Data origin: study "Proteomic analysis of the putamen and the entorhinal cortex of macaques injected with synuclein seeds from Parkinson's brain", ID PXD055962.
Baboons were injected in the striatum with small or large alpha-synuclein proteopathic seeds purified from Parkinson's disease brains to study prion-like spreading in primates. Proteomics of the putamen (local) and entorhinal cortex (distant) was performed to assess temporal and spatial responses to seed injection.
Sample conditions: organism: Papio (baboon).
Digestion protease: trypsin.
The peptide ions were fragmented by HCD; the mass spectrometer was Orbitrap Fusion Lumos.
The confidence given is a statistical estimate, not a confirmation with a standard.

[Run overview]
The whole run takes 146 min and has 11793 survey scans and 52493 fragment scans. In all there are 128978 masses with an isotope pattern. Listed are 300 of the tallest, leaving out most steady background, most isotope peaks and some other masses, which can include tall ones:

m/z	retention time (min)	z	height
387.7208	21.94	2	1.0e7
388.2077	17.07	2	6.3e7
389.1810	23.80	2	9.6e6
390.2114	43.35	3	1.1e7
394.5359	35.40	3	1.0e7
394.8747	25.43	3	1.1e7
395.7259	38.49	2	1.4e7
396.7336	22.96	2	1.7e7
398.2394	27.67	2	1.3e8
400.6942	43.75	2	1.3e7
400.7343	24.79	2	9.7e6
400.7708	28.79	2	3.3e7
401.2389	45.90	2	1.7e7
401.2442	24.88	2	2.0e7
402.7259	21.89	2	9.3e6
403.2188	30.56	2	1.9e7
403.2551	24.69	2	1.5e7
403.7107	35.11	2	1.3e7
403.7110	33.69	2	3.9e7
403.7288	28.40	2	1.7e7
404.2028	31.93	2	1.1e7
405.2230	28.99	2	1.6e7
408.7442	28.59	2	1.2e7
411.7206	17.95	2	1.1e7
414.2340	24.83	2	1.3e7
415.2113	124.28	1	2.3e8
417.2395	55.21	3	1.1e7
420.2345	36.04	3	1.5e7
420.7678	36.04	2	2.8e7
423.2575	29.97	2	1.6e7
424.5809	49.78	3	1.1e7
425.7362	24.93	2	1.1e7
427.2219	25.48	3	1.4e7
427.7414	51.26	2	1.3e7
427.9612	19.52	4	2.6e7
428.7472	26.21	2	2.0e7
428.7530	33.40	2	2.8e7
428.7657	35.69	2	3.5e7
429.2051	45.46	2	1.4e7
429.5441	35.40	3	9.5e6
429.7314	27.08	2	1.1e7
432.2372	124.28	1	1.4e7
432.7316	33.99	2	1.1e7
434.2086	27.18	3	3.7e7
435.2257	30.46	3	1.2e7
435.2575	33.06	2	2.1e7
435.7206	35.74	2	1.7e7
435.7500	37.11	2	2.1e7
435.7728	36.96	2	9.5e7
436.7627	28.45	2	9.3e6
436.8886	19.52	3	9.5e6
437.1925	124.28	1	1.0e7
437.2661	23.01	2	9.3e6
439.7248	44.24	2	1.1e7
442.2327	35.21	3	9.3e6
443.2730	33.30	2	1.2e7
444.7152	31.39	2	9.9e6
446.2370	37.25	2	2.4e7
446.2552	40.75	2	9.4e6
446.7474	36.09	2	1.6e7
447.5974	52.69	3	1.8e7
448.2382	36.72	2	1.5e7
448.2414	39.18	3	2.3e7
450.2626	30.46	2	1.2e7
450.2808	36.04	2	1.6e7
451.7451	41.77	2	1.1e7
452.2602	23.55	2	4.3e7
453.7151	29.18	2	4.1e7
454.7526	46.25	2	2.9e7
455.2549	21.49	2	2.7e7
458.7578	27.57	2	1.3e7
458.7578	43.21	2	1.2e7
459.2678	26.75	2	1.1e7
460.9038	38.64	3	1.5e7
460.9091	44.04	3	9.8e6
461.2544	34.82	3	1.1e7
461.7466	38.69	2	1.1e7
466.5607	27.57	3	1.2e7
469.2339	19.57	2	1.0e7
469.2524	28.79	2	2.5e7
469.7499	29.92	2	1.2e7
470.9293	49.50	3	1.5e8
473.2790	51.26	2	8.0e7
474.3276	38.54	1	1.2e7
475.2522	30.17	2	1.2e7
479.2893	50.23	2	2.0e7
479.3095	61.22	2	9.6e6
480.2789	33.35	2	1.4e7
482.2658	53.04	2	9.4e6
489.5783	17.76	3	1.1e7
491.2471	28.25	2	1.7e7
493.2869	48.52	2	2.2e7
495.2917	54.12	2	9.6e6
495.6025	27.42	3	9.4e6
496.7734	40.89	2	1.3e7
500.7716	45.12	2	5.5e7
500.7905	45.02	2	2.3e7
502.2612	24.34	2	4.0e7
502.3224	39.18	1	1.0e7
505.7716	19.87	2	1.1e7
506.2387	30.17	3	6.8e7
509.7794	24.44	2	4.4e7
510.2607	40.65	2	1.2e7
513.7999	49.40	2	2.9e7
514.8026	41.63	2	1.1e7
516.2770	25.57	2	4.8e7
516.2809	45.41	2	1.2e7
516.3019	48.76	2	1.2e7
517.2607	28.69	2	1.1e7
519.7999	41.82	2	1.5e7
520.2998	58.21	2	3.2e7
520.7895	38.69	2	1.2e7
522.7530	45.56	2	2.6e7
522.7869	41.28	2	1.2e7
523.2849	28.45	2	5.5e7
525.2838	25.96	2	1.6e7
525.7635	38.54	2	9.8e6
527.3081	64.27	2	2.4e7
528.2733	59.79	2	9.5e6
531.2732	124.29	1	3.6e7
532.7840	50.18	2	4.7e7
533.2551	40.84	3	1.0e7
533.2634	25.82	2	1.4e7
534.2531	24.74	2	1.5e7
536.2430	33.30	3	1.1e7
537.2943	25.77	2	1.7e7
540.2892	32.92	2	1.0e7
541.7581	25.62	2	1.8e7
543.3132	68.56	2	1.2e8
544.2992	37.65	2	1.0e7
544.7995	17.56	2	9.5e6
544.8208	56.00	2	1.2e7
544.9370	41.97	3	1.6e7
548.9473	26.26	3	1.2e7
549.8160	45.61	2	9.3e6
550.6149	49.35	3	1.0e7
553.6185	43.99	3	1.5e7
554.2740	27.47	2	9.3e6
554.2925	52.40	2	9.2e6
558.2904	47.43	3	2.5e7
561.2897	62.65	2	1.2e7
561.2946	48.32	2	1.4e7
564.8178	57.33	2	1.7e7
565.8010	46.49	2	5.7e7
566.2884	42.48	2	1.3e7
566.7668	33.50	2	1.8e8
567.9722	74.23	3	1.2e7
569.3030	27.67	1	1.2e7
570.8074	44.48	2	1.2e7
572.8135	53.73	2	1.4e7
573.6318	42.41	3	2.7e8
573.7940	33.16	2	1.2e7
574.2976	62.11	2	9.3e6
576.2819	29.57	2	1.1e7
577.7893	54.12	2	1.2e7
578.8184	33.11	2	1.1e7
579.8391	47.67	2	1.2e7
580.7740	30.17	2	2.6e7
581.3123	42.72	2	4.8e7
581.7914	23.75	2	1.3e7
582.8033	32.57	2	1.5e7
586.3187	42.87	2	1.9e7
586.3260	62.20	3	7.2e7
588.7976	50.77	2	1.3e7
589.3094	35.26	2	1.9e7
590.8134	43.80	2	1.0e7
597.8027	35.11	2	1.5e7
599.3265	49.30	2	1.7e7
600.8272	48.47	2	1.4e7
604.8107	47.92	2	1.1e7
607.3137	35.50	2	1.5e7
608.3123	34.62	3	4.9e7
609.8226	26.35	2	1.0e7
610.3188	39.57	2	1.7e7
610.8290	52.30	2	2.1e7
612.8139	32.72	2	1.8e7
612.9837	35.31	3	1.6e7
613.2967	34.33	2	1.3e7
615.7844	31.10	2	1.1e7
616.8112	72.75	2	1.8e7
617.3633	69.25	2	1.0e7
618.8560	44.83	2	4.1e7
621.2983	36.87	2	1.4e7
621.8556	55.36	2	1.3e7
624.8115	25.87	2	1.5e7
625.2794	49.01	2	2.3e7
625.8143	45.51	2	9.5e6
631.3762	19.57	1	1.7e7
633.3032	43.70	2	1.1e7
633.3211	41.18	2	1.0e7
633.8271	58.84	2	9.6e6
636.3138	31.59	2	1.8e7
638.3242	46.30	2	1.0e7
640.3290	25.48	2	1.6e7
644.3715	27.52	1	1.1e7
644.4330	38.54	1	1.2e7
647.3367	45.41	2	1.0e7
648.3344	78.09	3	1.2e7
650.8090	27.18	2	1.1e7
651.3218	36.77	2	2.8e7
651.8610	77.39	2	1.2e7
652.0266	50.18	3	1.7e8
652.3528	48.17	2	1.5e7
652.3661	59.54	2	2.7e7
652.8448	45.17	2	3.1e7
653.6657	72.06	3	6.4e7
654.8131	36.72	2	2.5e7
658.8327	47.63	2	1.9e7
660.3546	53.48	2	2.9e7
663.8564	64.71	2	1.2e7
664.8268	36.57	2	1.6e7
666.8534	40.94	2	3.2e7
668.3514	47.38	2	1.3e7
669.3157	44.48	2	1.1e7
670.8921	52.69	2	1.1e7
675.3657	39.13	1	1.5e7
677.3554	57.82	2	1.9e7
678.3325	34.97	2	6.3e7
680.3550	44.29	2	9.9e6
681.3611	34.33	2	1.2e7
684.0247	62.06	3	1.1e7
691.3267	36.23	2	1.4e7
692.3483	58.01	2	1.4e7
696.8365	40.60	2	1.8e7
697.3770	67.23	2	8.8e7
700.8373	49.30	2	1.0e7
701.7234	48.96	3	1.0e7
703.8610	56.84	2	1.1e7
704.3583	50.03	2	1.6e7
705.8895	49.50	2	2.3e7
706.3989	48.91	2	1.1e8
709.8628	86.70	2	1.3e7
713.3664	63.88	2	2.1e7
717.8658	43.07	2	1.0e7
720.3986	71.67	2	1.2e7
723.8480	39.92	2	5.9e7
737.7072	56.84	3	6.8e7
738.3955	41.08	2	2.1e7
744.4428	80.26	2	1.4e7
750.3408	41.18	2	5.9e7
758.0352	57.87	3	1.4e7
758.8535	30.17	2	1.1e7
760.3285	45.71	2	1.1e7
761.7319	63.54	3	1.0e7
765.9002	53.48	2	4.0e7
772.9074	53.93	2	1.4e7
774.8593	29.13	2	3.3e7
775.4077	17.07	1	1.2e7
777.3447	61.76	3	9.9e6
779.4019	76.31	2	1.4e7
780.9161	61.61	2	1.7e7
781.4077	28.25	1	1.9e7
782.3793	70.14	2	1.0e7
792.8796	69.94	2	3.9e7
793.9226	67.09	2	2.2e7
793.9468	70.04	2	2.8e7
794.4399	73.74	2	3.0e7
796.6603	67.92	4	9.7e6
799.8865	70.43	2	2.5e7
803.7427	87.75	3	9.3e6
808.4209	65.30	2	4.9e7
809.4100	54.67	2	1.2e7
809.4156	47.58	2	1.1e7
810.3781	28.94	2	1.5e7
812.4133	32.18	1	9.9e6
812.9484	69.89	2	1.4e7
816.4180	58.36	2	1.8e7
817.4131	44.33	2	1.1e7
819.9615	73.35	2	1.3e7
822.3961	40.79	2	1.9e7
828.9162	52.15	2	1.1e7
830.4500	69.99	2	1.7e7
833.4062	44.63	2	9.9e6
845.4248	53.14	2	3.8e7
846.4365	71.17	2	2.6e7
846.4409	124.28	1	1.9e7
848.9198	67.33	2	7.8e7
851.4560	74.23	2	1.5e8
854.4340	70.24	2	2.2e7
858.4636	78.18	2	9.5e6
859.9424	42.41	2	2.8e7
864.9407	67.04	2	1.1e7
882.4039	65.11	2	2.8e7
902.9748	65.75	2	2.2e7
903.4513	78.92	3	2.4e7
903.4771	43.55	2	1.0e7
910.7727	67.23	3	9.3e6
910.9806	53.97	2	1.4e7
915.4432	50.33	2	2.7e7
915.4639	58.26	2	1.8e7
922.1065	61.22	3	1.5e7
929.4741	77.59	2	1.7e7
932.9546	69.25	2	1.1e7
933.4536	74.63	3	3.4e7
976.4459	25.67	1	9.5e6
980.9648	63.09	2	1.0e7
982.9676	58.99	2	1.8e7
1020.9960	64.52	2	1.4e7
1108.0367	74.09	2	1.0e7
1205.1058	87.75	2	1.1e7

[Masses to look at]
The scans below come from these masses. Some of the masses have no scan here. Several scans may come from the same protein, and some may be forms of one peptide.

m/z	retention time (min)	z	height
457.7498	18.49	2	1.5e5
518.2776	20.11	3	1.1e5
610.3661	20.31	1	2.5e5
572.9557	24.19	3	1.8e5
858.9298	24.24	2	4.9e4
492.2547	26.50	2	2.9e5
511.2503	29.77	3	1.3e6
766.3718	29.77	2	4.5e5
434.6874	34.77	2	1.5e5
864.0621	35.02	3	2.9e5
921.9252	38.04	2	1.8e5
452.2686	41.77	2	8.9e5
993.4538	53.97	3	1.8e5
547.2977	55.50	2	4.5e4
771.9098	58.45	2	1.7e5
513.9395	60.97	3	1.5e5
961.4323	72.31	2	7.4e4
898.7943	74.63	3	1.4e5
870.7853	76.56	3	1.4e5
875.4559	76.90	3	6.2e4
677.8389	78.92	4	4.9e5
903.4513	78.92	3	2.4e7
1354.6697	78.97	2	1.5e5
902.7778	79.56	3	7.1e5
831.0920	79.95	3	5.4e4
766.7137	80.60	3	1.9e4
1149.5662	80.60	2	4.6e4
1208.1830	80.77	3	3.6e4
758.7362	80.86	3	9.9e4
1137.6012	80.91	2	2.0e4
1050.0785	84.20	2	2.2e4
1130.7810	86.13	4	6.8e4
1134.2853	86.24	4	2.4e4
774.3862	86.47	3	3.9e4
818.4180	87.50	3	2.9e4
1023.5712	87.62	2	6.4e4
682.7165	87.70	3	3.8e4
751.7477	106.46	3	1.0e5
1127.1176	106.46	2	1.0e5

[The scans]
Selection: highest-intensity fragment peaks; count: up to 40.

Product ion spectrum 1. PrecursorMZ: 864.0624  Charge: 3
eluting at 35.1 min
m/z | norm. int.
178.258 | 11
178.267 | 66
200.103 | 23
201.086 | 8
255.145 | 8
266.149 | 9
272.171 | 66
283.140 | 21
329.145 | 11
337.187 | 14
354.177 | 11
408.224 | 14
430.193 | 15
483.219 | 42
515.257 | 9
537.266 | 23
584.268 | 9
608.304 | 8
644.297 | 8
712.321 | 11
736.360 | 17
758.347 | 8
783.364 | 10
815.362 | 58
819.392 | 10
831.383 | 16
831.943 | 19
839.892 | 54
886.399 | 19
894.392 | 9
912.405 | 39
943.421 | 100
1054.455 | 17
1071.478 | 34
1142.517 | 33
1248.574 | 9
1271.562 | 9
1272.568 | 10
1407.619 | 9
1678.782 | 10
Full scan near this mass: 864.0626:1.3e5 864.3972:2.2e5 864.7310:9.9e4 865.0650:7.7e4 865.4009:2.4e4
Sequence: AQETPGQAEPPAAAEAQGAGNENEPR [0.99]
Matched peaks: b2 (200.103) | internal AE (201.086) | y2-17 (255.145) | internal PPA (266.149) | y2 (272.171) | internal PGQ (283.140) | b3 (329.145) | internal PPAA (337.187) | internal PGQA (354.177) | internal PPAAA (408.224) | b4 (430.193) | internal PGQAE (483.219) | y4 (515.257) | internal PPAAAE (537.266) | b6 (584.268) | y5 (644.297) | b7 (712.321) | y6 (758.347) | b8 (783.364) | y7 (815.362) | y17-17^2 (831.383) | y17^2 (839.892) | y8 (886.399) | b9-18 (894.392) | b9 (912.405) | y9 (943.421) | y10-17 (1054.455) | y10 (1071.478) | y11 (1142.517) | b13 (1248.574) | y12 (1271.562) | y12 13C (1272.568) | y17 (1678.782)

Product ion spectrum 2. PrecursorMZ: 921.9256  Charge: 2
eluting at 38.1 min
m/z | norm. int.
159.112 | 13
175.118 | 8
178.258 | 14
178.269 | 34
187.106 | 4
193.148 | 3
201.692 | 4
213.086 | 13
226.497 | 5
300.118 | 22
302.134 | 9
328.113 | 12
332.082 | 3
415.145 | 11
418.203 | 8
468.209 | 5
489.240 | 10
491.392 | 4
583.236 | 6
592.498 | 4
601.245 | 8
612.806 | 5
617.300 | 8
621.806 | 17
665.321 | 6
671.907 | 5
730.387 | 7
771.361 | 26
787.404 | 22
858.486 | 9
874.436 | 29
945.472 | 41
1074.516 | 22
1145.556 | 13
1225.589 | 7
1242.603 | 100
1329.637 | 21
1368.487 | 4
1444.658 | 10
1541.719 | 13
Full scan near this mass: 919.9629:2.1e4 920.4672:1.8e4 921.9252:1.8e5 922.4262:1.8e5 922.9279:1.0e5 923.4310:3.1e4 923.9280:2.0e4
Sequence: SVDPDSPAEASGLQAQDR [0.99]
Matched peaks: a2 (159.112) | y1 (175.118) | b2 (187.106) | internal DP (213.086) | internal PDS (300.118) | b3 (302.134) | internal DPD (328.113) | internal DPDS (415.145) | y3 (418.203) | internal PDSPA (468.209) | y4 (489.240) | b6-18 (583.236) | b6 (601.245) | y12-18^2 (612.806) | y5 (617.300) | y12^2 (621.806) | y13^2 (665.321) | y6 (730.387) | y15^2 (771.361) | y7 (787.404) | y8 (874.436) | y9 (945.472) | y10 (1074.516) | y11 (1145.556) | y12-17 (1225.589) | y12 (1242.603) | y13 (1329.637) | y14 (1444.658) | y15 (1541.719)

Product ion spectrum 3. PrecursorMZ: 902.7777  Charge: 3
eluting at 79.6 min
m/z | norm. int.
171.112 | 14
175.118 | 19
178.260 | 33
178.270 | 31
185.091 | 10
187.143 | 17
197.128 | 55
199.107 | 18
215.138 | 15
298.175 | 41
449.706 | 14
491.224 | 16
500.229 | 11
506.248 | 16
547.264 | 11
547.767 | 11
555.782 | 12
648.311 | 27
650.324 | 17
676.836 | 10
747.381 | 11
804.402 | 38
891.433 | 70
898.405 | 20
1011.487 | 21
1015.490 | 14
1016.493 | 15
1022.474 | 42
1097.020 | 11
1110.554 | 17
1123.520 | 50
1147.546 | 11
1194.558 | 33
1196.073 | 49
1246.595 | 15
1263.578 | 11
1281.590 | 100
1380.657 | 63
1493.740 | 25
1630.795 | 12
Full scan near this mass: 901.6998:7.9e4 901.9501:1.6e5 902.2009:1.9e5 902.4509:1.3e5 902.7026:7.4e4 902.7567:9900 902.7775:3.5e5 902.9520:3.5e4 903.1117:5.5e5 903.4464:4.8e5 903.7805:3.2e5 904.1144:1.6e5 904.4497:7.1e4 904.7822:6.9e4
Sequence: LTTPTYGDLNHLVSATM[Oxidation]S[Dehydrated]GVTTC[Carbamidomethyl]LR [0.85]; else anything else [0.15]
Matched peaks: internal TP-28 (171.112) | y1 (175.118) | a2 (187.143) | b2-18 (197.128) | internal TP (199.107) | b2 (215.138) | b3-18 (298.175) | y5 (650.324) | y14^2 (747.381) | y19^2 (1015.490) | y9 (1022.474) | y20^2 (1097.020) | y10 (1123.520) | y21^2 (1147.546) | y11 (1194.558) | y22^2 (1196.073) | y23^2 (1246.595) | y12-18 (1263.578) | y12 (1281.590) | y13 (1380.657) | y14 (1493.740) | y15 (1630.795)

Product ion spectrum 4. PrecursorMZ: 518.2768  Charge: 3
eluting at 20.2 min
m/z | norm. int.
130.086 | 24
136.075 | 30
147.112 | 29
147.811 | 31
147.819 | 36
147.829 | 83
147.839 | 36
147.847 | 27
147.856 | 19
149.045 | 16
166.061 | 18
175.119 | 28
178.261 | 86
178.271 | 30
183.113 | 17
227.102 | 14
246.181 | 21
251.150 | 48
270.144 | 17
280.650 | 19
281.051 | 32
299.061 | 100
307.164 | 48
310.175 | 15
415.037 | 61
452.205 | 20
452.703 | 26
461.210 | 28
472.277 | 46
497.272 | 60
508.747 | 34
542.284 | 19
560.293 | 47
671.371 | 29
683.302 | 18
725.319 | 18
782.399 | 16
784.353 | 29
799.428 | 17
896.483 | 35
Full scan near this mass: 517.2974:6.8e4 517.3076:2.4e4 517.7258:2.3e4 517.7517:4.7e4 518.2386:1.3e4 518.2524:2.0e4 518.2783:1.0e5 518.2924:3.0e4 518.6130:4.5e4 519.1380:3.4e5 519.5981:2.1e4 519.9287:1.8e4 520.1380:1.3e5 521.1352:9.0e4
Sequence: IHHATPPQAQPEVK [0.99]
Matched peaks: y1-17 (130.086) | y1 (147.112) | y2 (246.181) | b2 (251.150) | internal ATP (270.144) | b5^2 (280.650) | y4 (472.277) | y9^2 (497.272) | b5-18 (542.284) | b5 (560.293) | y6 (671.371) | y7-17 (782.399) | y7 (799.428) | y8 (896.483)

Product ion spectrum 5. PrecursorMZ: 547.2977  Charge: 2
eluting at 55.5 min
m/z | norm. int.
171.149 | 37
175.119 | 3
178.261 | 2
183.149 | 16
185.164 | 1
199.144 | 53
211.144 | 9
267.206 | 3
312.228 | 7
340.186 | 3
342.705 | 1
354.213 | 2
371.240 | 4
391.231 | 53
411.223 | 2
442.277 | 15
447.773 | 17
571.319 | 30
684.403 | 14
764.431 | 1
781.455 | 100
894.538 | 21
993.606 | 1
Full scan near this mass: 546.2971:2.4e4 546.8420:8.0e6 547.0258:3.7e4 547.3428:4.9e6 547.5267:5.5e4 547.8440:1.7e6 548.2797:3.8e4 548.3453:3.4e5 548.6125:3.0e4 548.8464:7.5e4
Sequence: none found
Some peaks fit a peptide that may have been co-isolated: VVLPIEAPVR [z=2] - y1 (175.119) | b2 (199.144) | b3 (312.228) | y3 (371.240) | y4 (442.277) | y5 (571.319) | y6 (684.403) | y7 (781.455) | y8 (894.538) | y9 (993.606)

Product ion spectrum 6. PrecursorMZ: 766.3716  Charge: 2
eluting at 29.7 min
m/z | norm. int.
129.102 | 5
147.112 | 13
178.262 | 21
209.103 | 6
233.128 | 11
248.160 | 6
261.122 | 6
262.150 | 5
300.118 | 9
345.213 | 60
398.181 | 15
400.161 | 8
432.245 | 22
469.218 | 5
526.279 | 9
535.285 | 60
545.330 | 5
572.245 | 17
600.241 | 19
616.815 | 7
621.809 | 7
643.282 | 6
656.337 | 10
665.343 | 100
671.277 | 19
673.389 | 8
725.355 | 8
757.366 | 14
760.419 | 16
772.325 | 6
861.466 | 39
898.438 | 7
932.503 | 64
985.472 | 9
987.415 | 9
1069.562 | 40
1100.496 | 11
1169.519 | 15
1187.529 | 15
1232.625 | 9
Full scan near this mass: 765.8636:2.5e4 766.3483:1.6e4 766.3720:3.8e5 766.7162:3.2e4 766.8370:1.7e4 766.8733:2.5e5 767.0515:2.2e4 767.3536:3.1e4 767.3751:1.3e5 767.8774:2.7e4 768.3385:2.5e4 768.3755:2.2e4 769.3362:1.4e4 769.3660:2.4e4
Sequence: SDPYHATSGALSPTK [0.99]
Matched peaks: y1-18 (129.102) | y1 (147.112) | internal HA (209.103) | internal PY-28 (233.128) | y2 (248.160) | internal PY (261.122) | b3 (300.118) | y3 (345.213) | internal PYH (398.181) | y4 (432.245) | internal PYHA (469.218) | y11-18^2 (526.279) | y11^2 (535.285) | y5 (545.330) | a5 (572.245) | b5 (600.241) | y12^2 (616.815) | a6 (643.282) | y13-18^2 (656.337) | y13^2 (665.343) | b6 (671.277) | y7 (673.389) | parent-18^2 (757.366) | y8 (760.419) | b7 (772.325) | y9 (861.466) | y10 (932.503) | b10 (987.415) | y11 (1069.562) | b11 (1100.496) | b12-18 (1169.519) | b12 (1187.529) | y12 (1232.625)

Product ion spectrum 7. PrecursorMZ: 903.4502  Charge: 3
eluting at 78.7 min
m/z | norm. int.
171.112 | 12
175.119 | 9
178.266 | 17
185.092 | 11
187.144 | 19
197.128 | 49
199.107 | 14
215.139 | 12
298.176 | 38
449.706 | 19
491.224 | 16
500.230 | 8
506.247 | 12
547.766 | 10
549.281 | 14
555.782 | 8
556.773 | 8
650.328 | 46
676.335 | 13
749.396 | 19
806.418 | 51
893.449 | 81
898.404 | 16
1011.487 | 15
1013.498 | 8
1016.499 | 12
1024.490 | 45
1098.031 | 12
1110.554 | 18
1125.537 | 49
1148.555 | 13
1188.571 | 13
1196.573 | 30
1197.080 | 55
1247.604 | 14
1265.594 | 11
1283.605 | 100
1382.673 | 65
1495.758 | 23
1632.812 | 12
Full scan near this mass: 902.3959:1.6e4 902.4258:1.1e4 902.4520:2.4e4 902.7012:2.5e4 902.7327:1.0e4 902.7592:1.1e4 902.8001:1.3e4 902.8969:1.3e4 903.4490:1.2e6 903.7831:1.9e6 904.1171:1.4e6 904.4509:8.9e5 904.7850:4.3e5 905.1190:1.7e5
Against scan 3, this peptide measures about 2.02 Da heavier. Recurring here: that scan's b2, y1 and y5. Shifted by that mass: scan 3's y9 to 1024.490, y10 to 1125.537, y11 to 1196.573, y12 to 1283.605, y13 to 1382.673.
Sequence: LTTPTYGDLNHLVSATMSGVTTC[Carbamidomethyl]LR [0.99]
Matched peaks: internal TP-28 (171.112) | y1 (175.119) | a2 (187.144) | b2-18 (197.128) | internal TP (199.107) | b2 (215.139) | b3-18 (298.176) | y4 (549.281) | y5 (650.328) | y6 (749.396) | y7 (806.418) | y8 (893.449) | y19^2 (1016.499) | y9 (1024.490) | y20^2 (1098.031) | y10 (1125.537) | y21^2 (1148.555) | y22-17^2 (1188.571) | y11 (1196.573) | y22^2 (1197.080) | y23^2 (1247.604) | y12-18 (1265.594) | y12 (1283.605) | y13 (1382.673) | y14 (1495.758) | y15 (1632.812)

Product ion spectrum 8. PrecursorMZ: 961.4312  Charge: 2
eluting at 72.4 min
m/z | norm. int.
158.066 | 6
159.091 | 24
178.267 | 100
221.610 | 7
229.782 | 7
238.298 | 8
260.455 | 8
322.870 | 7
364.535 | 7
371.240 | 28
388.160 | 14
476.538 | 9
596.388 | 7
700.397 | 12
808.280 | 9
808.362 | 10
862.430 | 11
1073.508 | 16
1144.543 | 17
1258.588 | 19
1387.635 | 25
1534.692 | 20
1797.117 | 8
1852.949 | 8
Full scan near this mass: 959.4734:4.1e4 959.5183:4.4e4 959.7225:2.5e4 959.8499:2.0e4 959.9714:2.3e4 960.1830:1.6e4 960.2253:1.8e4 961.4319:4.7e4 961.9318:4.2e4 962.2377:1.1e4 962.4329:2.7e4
Sequence: no peptide assigned

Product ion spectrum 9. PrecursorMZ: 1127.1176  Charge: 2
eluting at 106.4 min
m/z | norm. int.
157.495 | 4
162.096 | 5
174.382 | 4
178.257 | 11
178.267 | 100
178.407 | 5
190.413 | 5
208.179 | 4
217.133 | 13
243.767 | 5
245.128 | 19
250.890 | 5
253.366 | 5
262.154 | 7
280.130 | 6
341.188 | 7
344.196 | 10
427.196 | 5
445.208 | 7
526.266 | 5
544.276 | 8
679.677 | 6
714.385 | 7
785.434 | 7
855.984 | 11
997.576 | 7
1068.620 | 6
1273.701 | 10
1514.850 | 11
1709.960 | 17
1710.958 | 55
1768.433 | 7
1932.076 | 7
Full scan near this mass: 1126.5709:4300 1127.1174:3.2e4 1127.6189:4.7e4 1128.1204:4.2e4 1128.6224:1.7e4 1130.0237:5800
Sequence: EAPFVPVGLAGFAAIVAYGLYK [0.60]; else anything else [0.40]
Matched peaks: b3-18 (280.130) | b4-18 (427.196) | b4 (445.208) | b5-18 (526.266) | b5 (544.276) | y6 (714.385) | y9 (997.576) | y10 (1068.620) | y17 (1709.960)

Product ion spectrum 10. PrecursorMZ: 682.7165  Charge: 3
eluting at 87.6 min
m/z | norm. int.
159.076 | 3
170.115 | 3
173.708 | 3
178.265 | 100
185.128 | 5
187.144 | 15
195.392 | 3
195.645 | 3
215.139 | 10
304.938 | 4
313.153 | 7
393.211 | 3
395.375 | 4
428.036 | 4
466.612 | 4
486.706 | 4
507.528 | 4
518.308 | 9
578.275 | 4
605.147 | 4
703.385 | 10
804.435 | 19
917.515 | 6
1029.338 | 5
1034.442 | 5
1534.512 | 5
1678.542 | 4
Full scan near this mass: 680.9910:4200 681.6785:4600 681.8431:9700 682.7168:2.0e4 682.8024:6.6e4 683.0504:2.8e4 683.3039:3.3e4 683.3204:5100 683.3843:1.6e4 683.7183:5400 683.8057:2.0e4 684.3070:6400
Sequence: ALLLNELGGFTITGQPVFR [0.90]
Matched peaks: b2 (185.128) | y4 (518.308) | y6 (703.385) | y7 (804.435) | y8 (917.515)

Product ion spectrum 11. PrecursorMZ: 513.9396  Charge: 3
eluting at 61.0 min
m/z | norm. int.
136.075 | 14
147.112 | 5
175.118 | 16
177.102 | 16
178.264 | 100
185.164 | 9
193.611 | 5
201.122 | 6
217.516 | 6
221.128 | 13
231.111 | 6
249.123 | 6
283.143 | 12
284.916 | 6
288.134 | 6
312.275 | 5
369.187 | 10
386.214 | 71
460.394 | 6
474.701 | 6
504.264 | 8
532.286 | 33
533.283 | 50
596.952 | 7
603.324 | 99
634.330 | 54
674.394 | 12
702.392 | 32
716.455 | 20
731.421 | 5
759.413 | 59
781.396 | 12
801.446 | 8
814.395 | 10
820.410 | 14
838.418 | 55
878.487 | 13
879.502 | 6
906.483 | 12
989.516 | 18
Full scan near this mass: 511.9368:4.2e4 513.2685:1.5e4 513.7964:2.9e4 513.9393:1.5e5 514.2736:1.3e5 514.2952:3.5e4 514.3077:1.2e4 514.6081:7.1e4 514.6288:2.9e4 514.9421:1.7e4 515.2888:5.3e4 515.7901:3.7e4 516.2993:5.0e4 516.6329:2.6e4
Sequence: RIFDAVGFTFPNR [0.99]
Matched peaks: y1 (175.118) | y3^2 (193.611) | internal FT-28 (221.128) | internal FT-18 (231.111) | internal FT (249.123) | y3-17 (369.187) | y3 (386.214) | b9^2 (504.264) | b4 (532.286) | y4 (533.283) | b5 (603.324) | y5 (634.330) | a6 (674.394) | b6 (702.392) | a7 (731.421) | b7 (759.413) | y6 (781.396) | y7-18 (820.410) | y7 (838.418) | a8 (878.487) | b8 (906.483) | b9-18 (989.516)

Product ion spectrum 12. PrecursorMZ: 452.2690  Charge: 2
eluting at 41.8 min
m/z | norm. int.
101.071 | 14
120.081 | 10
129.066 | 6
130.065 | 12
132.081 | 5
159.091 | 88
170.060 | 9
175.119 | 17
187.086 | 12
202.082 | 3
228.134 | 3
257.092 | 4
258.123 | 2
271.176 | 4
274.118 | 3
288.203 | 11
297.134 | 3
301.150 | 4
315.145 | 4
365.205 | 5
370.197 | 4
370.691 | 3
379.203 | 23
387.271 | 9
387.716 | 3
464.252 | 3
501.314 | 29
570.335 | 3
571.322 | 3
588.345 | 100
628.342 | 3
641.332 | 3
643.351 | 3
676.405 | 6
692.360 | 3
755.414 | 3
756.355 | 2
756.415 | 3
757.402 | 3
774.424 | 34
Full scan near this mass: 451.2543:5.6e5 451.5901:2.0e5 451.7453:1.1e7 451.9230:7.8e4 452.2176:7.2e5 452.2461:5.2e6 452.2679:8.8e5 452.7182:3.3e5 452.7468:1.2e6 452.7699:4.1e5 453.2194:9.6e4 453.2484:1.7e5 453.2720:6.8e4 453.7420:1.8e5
Sequence: VQLVSVMK [0.90]
Matched peaks: immonium Q (101.071) | b2 (228.134) | y4 (464.252) | y6 (676.405)
Further peaks fit a co-eluting peptide: GAWSNVLR [z=2] - b2 (129.066) | y1 (175.119) | y2 (288.203) | b3 (315.145) | y3 (387.271) | y4 (501.314) | y5 (588.345) | y6 (774.424)

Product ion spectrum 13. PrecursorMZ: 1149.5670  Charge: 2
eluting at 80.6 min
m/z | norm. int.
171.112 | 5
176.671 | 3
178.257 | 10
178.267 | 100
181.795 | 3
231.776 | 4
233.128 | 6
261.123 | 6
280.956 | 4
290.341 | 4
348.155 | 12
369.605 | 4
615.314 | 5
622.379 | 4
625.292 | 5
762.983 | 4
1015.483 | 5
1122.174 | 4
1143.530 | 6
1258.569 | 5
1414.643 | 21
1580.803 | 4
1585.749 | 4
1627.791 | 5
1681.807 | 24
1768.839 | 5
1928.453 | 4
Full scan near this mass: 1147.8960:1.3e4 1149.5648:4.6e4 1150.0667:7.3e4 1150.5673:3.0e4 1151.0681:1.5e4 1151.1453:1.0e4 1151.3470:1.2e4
Sequence: VAVPYSPAVGVDFELESFSER [0.90]
Matched peaks: b2 (171.112) | internal PYS (348.155) | internal PYSPAV (615.314) | y5 (625.292) | y9 (1143.530) | y10 (1258.569) | y12 (1414.643) | y15 (1681.807) | y16 (1768.839)

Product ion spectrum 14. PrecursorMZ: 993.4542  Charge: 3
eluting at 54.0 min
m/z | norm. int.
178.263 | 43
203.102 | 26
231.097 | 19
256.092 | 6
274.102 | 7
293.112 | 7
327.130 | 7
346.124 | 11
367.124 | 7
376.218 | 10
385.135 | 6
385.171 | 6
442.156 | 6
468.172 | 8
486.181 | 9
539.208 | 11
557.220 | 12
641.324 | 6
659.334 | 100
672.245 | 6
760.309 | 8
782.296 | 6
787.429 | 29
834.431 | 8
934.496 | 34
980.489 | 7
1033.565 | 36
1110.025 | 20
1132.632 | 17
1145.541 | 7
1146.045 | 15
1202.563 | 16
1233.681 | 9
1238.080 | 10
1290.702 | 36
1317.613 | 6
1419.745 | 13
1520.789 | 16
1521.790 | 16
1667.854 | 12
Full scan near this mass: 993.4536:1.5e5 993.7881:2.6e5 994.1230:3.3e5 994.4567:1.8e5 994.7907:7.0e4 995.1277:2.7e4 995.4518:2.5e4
Sequence: TEDGTANAGSDYEFTEGTVVFKPGETQK [0.99]
Matched peaks: a2 (203.102) | b2 (231.097) | internal DGT-18 (256.092) | internal DGT (274.102) | internal YE (293.112) | b3 (346.124) | y3 (376.218) | b4-18 (385.135) | internal PGET (385.171) | b5-18 (486.181) | b6-18 (557.220) | y6-18 (641.324) | y6 (659.334) | b7-17 (672.245) | b8 (760.309) | y7 (787.429) | y15^2 (834.431) | y8 (934.496) | y17^2 (980.489) | y9 (1033.565) | y20^2 (1110.025) | y10 (1132.632) | y21^2 (1145.541) | y21^2 13C (1146.045) | y22^2 (1202.563) | y11 (1233.681) | y23^2 (1238.080) | y12 (1290.702) | y13 (1419.745) | y14 (1520.789) | y14 13C (1521.790) | y15 (1667.854)

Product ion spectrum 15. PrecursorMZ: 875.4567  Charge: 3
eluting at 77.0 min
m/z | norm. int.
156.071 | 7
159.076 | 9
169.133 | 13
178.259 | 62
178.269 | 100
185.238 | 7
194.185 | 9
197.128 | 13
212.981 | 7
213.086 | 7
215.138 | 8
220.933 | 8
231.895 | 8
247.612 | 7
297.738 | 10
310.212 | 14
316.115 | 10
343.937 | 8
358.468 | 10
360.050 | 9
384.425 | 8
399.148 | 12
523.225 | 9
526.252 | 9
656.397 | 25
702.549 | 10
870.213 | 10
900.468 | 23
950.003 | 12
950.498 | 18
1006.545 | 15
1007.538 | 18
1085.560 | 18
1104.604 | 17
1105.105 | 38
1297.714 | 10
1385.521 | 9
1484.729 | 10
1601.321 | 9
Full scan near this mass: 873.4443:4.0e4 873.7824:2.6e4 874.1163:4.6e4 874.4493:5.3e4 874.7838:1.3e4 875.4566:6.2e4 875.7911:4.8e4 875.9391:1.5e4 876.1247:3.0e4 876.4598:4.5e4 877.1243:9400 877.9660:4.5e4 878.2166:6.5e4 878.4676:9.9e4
Sequence: GEETPVIVGSALC[Propionamide]ALEGRDPELGLK [0.35]; else anything else [0.65]
Matched peaks: a2 (159.076) | internal PVI (310.212) | b3 (316.115) | b4-18 (399.148) | y6 (656.397) | y17^2 (900.468) | y18^2 (950.003) | y18^2 13C (950.498) | y19^2 (1006.545) | y21^2 (1104.604) | y21^2 13C (1105.105) | y12 (1297.714)

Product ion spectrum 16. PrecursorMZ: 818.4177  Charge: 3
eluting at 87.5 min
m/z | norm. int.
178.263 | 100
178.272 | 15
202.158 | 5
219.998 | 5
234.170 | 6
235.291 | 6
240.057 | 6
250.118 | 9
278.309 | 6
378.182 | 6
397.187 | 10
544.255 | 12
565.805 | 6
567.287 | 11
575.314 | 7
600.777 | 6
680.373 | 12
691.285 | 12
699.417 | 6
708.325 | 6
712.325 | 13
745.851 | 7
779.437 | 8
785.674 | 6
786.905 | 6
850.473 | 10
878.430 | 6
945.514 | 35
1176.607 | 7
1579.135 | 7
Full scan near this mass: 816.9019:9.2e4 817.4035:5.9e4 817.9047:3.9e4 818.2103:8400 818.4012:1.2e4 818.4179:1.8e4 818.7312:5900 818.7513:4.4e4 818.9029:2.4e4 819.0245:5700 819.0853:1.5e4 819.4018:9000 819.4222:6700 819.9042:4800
Sequence: LDPGSGGQPAGPGAAGEALAVLTSFGR [0.60]; else anything else [0.40]
Matched peaks: y5 (567.287) | y6 (680.373) | b8 (712.325) | y7 (779.437) | y8 (850.473)

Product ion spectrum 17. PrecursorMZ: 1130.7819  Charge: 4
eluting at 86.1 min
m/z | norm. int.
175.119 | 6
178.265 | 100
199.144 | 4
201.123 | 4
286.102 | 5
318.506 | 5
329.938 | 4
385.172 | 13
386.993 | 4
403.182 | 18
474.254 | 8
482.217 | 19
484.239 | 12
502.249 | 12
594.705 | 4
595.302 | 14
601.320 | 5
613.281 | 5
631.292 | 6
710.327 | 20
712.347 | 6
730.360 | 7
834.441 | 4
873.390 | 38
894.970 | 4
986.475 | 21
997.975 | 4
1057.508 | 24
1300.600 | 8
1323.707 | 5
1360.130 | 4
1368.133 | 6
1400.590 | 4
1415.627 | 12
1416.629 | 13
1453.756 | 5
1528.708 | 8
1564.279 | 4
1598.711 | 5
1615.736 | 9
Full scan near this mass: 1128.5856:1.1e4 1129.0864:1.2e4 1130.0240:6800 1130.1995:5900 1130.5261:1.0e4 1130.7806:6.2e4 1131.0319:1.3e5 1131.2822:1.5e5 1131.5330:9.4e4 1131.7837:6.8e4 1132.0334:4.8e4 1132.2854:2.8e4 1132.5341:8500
Sequence: VSDTVVEPYNATLSVHQLVENTDETYSIDNEALYDIC[Carbamidomethyl]FR [0.90]
Matched peaks: y1 (175.119) | internal VV (199.144) | internal TV (201.123) | b4-18 (385.172) | b4 (403.182) | a5 (474.254) | y3 (482.217) | b5-18 (484.239) | b5 (502.249) | y4 (595.302) | b6 (601.320) | y5 (710.327) | b7-18 (712.347) | b7 (730.360) | y6 (873.390) | y7 (986.475) | y8 (1057.508) | y10 (1300.600) | y11 (1415.627) | y11 13C (1416.629) | y12 (1528.708) | y13-17 (1598.711) | y13 (1615.736)

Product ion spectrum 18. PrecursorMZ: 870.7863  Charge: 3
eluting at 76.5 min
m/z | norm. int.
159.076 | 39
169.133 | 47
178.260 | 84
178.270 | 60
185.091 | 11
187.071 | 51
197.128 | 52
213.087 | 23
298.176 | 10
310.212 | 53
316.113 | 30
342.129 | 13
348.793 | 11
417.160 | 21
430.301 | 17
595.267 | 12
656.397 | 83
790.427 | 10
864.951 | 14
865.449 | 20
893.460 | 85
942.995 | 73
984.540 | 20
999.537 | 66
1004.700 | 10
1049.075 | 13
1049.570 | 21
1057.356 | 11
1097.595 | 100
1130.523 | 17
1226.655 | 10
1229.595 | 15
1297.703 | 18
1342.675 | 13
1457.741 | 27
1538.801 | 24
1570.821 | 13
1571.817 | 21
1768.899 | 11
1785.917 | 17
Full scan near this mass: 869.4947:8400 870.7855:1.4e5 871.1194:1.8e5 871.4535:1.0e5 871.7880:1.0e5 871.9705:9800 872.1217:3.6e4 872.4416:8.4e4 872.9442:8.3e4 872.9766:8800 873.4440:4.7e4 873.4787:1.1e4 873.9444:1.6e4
Sequence: GEETPVIVGSALC[Carbamidomethyl]ALEGRDPELGLK [0.99]
Matched peaks: a2 (159.076) | internal PV-28 (169.133) | internal DP-28 (185.091) | b2 (187.071) | internal PV (197.128) | internal DP (213.087) | internal TPV (298.176) | internal PVI (310.212) | b3 (316.113) | internal DPE (342.129) | b4 (417.160) | y4 (430.301) | b6-18 (595.267) | y6 (656.397) | y16^2 (864.951) | y16^2 13C (865.449) | y17^2 (893.460) | y18^2 (942.995) | y9 (984.540) | y19^2 (999.537) | y20^2 (1049.075) | y20^2 13C (1049.570) | y21^2 (1097.595) | y12 (1297.703) | y13 (1457.741) | y14 (1570.821) | y14 13C (1571.817) | y17-17 (1768.899) | y17 (1785.917)

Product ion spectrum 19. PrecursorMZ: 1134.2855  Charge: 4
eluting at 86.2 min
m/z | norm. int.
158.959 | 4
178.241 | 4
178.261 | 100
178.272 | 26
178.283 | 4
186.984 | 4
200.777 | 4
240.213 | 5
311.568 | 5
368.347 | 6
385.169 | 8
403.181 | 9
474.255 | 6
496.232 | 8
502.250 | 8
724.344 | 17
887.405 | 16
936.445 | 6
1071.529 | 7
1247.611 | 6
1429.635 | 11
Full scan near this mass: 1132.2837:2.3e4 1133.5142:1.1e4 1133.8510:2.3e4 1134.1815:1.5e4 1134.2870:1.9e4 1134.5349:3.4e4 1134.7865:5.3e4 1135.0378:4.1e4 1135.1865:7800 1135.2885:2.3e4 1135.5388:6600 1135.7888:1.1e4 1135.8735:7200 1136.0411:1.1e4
Sequence: VSDTVVEPYNATLSVHQLVENTDETYSIDNEALYD[Methyl]IC[Carbamidomethyl]FR [0.25]; else VSDTVVEPYNATLSVHQLVENTDETYSIDNEALYDIC[Carbamidomethyl]FR[Methyl] [0.15]; else anything else [0.60]
Matched peaks, taking the likeliest candidate: b4-18 (385.169) | b4 (403.181) | a5 (474.255) | b5 (502.250) | y5 (724.344) | y6 (887.405) | y8 (1071.529) | b23-18^2 (1247.611) | y11 (1429.635)

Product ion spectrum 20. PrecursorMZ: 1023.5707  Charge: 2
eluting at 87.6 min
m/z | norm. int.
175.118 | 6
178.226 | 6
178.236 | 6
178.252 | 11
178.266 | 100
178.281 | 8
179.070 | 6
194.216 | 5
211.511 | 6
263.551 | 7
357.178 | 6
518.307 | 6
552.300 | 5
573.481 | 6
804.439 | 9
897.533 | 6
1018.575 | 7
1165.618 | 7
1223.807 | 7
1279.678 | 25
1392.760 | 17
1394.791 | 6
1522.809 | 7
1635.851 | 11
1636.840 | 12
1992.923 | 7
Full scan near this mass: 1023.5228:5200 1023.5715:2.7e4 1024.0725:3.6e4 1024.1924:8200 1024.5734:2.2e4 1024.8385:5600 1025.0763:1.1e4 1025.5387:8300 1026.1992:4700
Sequence: ALLLNELGGFTITGQPVFR [0.90]
Matched peaks: y1 (175.118) | internal LNE (357.178) | y4 (518.307) | y7 (804.439) | y9 (1018.575) | y12 (1279.678) | y13 (1392.760) | y15 (1635.851)

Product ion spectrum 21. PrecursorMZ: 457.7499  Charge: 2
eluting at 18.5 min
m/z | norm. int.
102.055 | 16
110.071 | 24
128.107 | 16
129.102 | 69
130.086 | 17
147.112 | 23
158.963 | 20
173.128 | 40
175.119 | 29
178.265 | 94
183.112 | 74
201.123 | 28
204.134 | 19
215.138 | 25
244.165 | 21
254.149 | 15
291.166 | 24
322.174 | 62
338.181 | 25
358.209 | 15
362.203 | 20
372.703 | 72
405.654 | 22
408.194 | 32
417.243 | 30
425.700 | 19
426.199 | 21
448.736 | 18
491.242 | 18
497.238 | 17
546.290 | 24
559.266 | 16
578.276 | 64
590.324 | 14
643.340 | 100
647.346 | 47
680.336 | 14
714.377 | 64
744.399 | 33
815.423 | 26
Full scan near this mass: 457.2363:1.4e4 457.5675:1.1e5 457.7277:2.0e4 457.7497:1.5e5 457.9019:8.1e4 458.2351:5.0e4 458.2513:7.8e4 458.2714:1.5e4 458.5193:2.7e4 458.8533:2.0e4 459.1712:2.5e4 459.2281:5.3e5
Sequence: VTAPEAQAK [0.99]
Matched peaks: immonium E (102.055) | y1-18 (129.102) | y1-17 (130.086) | y1 (147.112) | a2 (173.128) | b2-18 (183.112) | b2 (201.123) | a3 (244.165) | b3-18 (254.149) | y6^2 (322.174) | y4 (417.243) | internal PEAQ (426.199) | internal PEAQA (497.238) | y5 (546.290) | y6 (643.340) | y7 (714.377) | y8 (815.423)

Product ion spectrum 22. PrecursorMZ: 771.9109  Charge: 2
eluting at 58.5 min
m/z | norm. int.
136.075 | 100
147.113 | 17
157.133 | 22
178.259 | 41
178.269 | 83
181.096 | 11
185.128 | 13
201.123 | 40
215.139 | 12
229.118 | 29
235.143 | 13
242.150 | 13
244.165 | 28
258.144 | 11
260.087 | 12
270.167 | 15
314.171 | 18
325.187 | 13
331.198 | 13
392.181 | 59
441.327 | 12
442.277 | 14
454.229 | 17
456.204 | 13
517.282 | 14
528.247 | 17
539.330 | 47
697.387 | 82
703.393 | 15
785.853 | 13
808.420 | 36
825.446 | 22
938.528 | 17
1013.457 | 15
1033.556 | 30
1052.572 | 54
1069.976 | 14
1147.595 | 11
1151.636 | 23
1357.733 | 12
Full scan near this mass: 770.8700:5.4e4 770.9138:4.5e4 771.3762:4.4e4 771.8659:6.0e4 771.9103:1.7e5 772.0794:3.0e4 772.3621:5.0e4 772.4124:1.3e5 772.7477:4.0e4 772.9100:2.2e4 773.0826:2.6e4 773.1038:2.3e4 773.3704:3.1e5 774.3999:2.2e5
Sequence: DLYVNIQPVQEPK [0.99]
Matched peaks: immonium Y (136.075) | y1 (147.113) | a2 (201.123) | b2 (229.118) | internal IQ (242.150) | y2 (244.165) | internal QPV (325.187) | b3 (392.181) | internal PVQE (454.229) | y6 (697.387) | y7-17 (808.420) | y7 (825.446) | y8 (938.528) | y9 (1052.572) | y10 (1151.636)

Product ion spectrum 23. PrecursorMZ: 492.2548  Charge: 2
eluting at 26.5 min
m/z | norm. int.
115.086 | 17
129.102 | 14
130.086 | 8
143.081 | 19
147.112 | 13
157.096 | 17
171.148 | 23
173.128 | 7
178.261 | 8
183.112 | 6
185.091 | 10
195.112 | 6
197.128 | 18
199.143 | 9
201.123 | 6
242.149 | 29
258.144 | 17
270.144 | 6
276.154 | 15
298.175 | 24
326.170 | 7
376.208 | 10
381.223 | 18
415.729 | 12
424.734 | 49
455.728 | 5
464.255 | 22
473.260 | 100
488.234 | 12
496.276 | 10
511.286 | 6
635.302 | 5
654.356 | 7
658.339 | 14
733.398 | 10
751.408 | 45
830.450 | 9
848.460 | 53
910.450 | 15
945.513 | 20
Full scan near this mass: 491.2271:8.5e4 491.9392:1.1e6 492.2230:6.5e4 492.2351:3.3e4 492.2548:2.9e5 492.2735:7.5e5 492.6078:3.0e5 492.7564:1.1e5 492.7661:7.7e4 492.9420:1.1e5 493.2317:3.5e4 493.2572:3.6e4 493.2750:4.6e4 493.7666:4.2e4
Sequence: SPPLSPEEK [0.90]
Matched peaks: y1-18 (129.102) | y1-17 (130.086) | y1 (147.112) | a2 (157.096) | b2 (185.091) | y2-18 (258.144) | y2 (276.154) | b5-18 (464.255)
Further peaks fit a co-eluting peptide: AAVVTSPPPTTAPHK [z=3] - b2 (143.081) | b3 (242.149) | y3 (381.223) | y6 (654.356) | y7 (751.408) | y8 (848.460) | y9 (945.513)

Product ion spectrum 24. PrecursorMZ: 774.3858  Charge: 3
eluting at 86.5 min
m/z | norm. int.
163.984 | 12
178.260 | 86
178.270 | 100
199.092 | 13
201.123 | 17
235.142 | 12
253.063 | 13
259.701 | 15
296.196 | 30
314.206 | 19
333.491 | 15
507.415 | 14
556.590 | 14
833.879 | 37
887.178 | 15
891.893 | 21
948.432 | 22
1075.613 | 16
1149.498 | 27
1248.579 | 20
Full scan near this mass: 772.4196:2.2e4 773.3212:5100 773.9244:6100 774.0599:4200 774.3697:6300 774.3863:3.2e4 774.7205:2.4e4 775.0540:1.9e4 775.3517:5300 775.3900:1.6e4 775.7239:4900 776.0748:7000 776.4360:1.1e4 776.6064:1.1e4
Sequence: ISLLLDPSSFVESDMFVEHR [0.90]
Matched peaks: b2 (201.123) | b3-18 (296.196) | b3 (314.206) | y14^2 (833.879) | y9 (1149.498)

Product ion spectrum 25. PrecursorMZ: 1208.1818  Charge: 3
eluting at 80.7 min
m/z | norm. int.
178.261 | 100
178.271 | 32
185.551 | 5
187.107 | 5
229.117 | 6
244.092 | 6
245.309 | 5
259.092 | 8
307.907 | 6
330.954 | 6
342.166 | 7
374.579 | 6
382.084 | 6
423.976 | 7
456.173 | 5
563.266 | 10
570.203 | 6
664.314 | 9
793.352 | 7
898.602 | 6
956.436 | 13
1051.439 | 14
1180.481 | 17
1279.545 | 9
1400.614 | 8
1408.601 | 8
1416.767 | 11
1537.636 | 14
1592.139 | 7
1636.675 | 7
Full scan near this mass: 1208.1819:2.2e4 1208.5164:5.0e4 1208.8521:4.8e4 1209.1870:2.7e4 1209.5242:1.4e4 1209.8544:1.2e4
Sequence: [Acetyl]-ADIDNKEQSELDQDLDDVEEVEEEETGEETK [0.90]
Matched peaks: b3 (342.166) | y5 (563.266) | y6 (664.314) | y7 (793.352) | b8 (956.436) | y9 (1051.439) | y10 (1180.481) | y11 (1279.545) | b12 (1400.614) | y12 (1408.601) | y13 (1537.636)

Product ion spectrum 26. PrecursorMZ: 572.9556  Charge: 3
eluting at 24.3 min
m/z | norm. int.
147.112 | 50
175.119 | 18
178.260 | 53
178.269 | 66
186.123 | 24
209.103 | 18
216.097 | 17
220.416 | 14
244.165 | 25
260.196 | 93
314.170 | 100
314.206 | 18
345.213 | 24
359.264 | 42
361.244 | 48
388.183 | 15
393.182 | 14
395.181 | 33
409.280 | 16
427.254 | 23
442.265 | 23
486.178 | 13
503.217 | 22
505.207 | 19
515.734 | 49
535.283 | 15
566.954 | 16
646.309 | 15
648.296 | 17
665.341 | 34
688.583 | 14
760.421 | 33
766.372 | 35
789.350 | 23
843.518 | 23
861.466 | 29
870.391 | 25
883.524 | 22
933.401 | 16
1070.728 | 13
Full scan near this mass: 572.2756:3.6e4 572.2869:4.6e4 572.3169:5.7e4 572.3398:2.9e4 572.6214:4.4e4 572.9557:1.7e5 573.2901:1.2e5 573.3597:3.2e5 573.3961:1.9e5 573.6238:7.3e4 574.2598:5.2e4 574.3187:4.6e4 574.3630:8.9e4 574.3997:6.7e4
Against scan 6, this peptide measures about 185.12 Da heavier. The peaks in common include scan 6's y1, y3, y8, y9, y11^2 and y13^2.
Sequence: GKSDPYHATSGALSPTK [0.99]
Matched peaks: y1 (147.112) | b2 (186.123) | internal SGA (216.097) | y3 (345.213) | b4 (388.183) | b7^2 (393.182) | y11^2 (535.283) | parent-18^3 (566.954) | b6 (648.296) | y13^2 (665.341) | y8 (760.421) | y15^2 (766.372) | y9 (861.466)

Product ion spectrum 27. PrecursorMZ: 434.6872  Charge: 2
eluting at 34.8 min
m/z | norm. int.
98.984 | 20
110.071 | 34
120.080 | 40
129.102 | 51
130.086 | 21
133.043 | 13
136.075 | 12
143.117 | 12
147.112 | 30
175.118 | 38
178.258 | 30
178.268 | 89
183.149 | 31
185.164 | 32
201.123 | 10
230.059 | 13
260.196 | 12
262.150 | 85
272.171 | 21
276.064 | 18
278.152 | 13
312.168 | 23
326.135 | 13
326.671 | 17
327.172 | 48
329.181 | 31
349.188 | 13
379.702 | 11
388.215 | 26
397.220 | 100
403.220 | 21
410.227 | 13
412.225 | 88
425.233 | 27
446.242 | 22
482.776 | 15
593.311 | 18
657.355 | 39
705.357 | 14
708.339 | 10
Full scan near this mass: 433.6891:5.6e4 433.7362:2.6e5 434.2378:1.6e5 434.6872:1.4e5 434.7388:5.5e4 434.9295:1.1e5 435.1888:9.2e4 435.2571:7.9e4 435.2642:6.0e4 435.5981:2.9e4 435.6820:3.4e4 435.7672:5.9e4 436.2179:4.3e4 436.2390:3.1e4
Sequence: C[Carbamidomethyl]DFPAMK [0.99]
Matched peaks: immonium F (120.080) | y1-18 (129.102) | y1-17 (130.086) | a1 (133.043) | y1 (147.112) | b2 (276.064) | y2 (278.152) | y3 (349.188) | y4 (446.242) | y5 (593.311) | y6 (708.339)

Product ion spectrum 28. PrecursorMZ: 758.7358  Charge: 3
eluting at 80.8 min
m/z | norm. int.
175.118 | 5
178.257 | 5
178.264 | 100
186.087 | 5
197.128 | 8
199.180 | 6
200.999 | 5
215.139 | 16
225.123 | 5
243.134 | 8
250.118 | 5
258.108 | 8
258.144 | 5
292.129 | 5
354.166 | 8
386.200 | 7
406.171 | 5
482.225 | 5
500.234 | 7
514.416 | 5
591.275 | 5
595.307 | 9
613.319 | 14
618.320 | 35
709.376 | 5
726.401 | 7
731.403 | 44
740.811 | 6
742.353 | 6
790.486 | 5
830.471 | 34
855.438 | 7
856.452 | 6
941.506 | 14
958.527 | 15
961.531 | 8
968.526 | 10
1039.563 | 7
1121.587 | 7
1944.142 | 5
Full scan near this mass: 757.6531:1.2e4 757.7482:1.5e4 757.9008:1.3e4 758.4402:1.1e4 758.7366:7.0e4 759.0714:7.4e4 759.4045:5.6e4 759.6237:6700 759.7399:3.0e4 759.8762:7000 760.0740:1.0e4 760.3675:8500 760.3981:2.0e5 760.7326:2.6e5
Sequence: EIEQLIELANYQVLSQQQK [0.99]
Matched peaks: internal AN (186.087) | a2 (215.139) | b2-18 (225.123) | b2 (243.134) | internal EQ (258.108) | y2-17 (258.144) | internal YQ (292.129) | b3-18 (354.166) | y3-17 (386.200) | internal NYQ (406.171) | b4-18 (482.225) | b4 (500.234) | b5-18 (595.307) | b5 (613.319) | y5 (618.320) | b6-17 (709.376) | b6 (726.401) | y6 (731.403) | y7 (830.471) | b7 (855.438) | y8-17 (941.506) | y8 (958.527) | b8 (968.526) | b9 (1039.563) | y9 (1121.587)

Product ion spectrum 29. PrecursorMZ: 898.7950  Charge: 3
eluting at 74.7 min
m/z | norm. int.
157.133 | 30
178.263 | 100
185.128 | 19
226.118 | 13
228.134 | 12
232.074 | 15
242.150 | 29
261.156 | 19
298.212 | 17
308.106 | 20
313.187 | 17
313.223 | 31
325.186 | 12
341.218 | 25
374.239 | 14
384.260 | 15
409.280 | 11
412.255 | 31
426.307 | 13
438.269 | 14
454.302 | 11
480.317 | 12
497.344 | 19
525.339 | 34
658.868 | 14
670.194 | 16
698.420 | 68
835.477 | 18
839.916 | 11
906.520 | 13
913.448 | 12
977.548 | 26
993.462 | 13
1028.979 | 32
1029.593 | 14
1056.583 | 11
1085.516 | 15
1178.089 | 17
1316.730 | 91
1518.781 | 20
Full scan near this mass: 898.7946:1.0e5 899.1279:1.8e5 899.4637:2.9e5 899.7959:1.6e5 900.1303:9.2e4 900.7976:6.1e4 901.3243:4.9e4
Sequence: ALGVALLAC[Carbamidomethyl]FC[Carbamidomethyl]SDPELAAHPQVLNK [0.99]
Matched peaks: a2 (157.133) | b2 (185.128) | internal PQ (226.118) | internal QV (228.134) | internal AC[Carbamidomethyl] (232.074) | b3 (242.150) | y2 (261.156) | internal ALL (298.212) | internal C[Carbamidomethyl]F (308.106) | a4 (313.223) | internal PQV (325.186) | b4 (341.218) | y3 (374.239) | a5 (384.260) | b5 (412.255) | internal PQVL (438.269) | a6 (497.344) | b6 (525.339) | y12^2 (658.868) | y6 (698.420) | y7 (835.477) | y15^2 (839.916) | y8 (906.520) | y16^2 (913.448) | y9 (977.548) | y17^2 (993.462) | y18^2 (1028.979) | y19^2 (1085.516) | y12 (1316.730) | y14 (1518.781)

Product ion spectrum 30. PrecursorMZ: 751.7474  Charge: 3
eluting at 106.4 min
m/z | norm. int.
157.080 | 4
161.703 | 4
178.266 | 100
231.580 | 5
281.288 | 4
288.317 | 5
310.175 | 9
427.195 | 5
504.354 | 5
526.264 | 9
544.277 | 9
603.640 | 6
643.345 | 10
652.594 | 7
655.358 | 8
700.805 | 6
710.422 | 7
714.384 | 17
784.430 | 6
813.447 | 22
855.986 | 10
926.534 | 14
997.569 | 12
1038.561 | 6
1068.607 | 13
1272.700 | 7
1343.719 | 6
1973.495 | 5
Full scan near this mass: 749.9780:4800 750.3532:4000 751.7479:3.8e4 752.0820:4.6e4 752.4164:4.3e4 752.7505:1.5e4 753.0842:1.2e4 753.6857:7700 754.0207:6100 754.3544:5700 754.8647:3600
Sequence: EAPFVPVGLAGFAAIVAYGLYK [0.99]
Matched peaks: y2 (310.175) | b4-18 (427.195) | b5-18 (526.264) | b5 (544.277) | y5 (643.345) | y6 (714.384) | y7 (813.447) | y8 (926.534) | y9 (997.569) | b11 (1038.561) | y10 (1068.607) | y12 (1272.700) | y13 (1343.719)

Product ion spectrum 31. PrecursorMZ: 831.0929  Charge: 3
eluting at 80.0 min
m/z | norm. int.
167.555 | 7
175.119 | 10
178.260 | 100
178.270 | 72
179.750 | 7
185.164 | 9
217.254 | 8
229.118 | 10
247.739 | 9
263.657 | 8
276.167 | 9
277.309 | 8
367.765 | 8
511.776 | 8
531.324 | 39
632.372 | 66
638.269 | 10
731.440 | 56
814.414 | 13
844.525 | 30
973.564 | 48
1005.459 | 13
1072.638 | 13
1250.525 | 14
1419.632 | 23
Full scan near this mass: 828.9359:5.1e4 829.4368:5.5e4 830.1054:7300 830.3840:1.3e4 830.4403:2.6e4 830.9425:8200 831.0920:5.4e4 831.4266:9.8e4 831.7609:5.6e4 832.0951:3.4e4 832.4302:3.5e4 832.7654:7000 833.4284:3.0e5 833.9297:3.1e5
Sequence: AVC[Carbamidomethyl]GFHLGYLDGEVELVTGVVTR [0.90]
Matched peaks: y1 (175.119) | internal LD (229.118) | y2 (276.167) | y5 (531.324) | y6 (632.372) | y7 (731.440) | y8 (844.525) | y9 (973.564) | b9 (1005.459) | y10 (1072.638) | b13 (1419.632)

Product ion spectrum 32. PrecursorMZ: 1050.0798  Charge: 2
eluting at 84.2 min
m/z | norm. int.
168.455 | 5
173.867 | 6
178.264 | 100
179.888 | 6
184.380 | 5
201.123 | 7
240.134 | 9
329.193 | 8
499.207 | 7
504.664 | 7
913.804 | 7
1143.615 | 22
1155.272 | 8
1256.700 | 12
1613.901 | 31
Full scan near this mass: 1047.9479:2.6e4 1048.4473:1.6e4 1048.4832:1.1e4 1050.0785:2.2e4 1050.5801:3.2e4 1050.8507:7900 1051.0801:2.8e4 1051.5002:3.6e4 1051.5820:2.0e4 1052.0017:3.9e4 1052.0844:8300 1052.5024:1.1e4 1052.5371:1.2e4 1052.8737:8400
Sequence: DLEKPFLLPVEGVFSVPGR [0.60]; else anything else [0.40]
Matched peaks: a2 (201.123) | y3 (329.193) | y11 (1143.615) | y12 (1256.700) | y15 (1613.901)

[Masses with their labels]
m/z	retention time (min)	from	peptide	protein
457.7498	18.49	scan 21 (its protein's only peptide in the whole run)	VTAPEAQAK	Sodium/calcium exchanger membrane region domain-containing protein (A0A096P1G4) (rests on one peptide)
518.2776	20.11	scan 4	IHHATPPQAQPEVK	CCDC92
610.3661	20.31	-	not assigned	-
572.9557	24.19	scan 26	GKSDPYHATSGALSPTK	GJA1
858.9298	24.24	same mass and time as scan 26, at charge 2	GKSDPYHATSGALSPTK	GJA1
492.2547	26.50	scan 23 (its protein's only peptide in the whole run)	SPPLSPEEK	AHI1 (rests on one peptide)
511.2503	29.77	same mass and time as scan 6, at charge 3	SDPYHATSGALSPTK	GJA1
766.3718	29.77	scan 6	SDPYHATSGALSPTK	GJA1
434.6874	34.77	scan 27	C[Carbamidomethyl]DFPAMK	GLO1
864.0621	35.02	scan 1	AQETPGQAEPPAAAEAQGAGNENEPR	NHERF1
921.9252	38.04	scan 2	SVDPDSPAEASGLQAQDR	NHERF1
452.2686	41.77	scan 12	VQLVSVMK	NCDN
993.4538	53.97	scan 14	TEDGTANAGSDYEFTEGTVVFKPGETQK	SLC8A1
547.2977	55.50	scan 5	not assigned	-
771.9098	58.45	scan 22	DLYVNIQPVQEPK	RTCA
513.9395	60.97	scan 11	RIFDAVGFTFPNR	NCDN
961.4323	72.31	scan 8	not assigned	-
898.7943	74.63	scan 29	ALGVALLAC[Carbamidomethyl]FC[Carbamidomethyl]SDPELAAHPQVLNK	NCDN
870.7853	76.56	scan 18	GEETPVIVGSALC[Carbamidomethyl]ALEGRDPELGLK	TUFM
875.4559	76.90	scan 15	GEETPVIVGSALC[Propionamide]ALEGRDPELGLK (only a guess)	TUFM, if the peptide is right
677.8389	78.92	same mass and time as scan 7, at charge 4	LTTPTYGDLNHLVSATMSGVTTC[Carbamidomethyl]LR	Tubulin beta chain (A0A2I3MS98)
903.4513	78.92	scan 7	LTTPTYGDLNHLVSATMSGVTTC[Carbamidomethyl]LR	Tubulin beta chain (A0A2I3MS98)
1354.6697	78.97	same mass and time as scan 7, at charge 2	LTTPTYGDLNHLVSATMSGVTTC[Carbamidomethyl]LR	Tubulin beta chain (A0A2I3MS98)
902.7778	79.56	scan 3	LTTPTYGDLNHLVSATM[Oxidation]S[Dehydrated]GVTTC[Carbamidomethyl]LR	Tubulin beta chain (A0A2I3MS98)
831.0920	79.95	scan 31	AVC[Carbamidomethyl]GFHLGYLDGEVELVTGVVTR	VAT1
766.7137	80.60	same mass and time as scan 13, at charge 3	VAVPYSPAVGVDFELESFSER	CPE
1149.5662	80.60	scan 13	VAVPYSPAVGVDFELESFSER	CPE
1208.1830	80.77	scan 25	[Acetyl]-ADIDNKEQSELDQDLDDVEEVEEEETGEETK	NAP1L1
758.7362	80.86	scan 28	EIEQLIELANYQVLSQQQK	SLC8A1
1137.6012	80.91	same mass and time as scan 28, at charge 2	EIEQLIELANYQVLSQQQK	SLC8A1
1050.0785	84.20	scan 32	DLEKPFLLPVEGVFSVPGR (uncertain)	TUFM, if the peptide is right
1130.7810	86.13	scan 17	VSDTVVEPYNATLSVHQLVENTDETYSIDNEALYDIC[Carbamidomethyl]FR	a variant or close relative of Tubulin beta chain (A0A2I3MS98)
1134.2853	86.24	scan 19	VSDTVVEPYNATLSVHQLVENTDETYSIDNEALYD[Methyl]IC[Carbamidomethyl]FR (only a guess)	a variant or close relative of Tubulin beta chain (A0A2I3MS98), if the peptide is right
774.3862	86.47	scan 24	ISLLLDPSSFVESDMFVEHR	PCCB
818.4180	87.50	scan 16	LDPGSGGQPAGPGAAGEALAVLTSFGR (uncertain)	ESYT1, if the peptide is right
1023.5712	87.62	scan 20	ALLLNELGGFTITGQPVFR	SLC8A1
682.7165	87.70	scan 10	ALLLNELGGFTITGQPVFR	SLC8A1
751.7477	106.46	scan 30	EAPFVPVGLAGFAAIVAYGLYK	CCDC13
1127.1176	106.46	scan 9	EAPFVPVGLAGFAAIVAYGLYK (uncertain)	CCDC13, if the peptide is right

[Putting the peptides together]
- Scans 1 and 2: 2 peptides of Na(+)/H(+) exchange regulatory cofactor NHE-RF (NHERF1, A0A096NSQ7, Papio anubis). These scans cover residues 113-138 and 181-198 of its 358 residues.
- Scans 3, 7 and 17: 2 peptides of Tubulin beta chain (A0A2I3MS98, Papio anubis) or of its close relatives. Scan 19 may belong here too.
- Scans 6 and 26: 2 peptides of Gap junction protein (GJA1, A0A8I5NEY0, Papio anubis). These scans cover residues 242-258 of its 382 residues.
- Scans 10, 14, 20 and 28: 3 peptides of Sodium/calcium exchanger 1 (SLC8A1, A0A2I3LJJ3, Papio anubis). These scans cover residues 341-359, 446-473 and 639-657 of its 968 residues.
- Scans 11, 12 and 29: 3 peptides of Neurochondrin (NCDN, A0A096N7C1, Papio anubis). These scans cover residues 75-87, 105-129 and 362-369 of its 729 residues.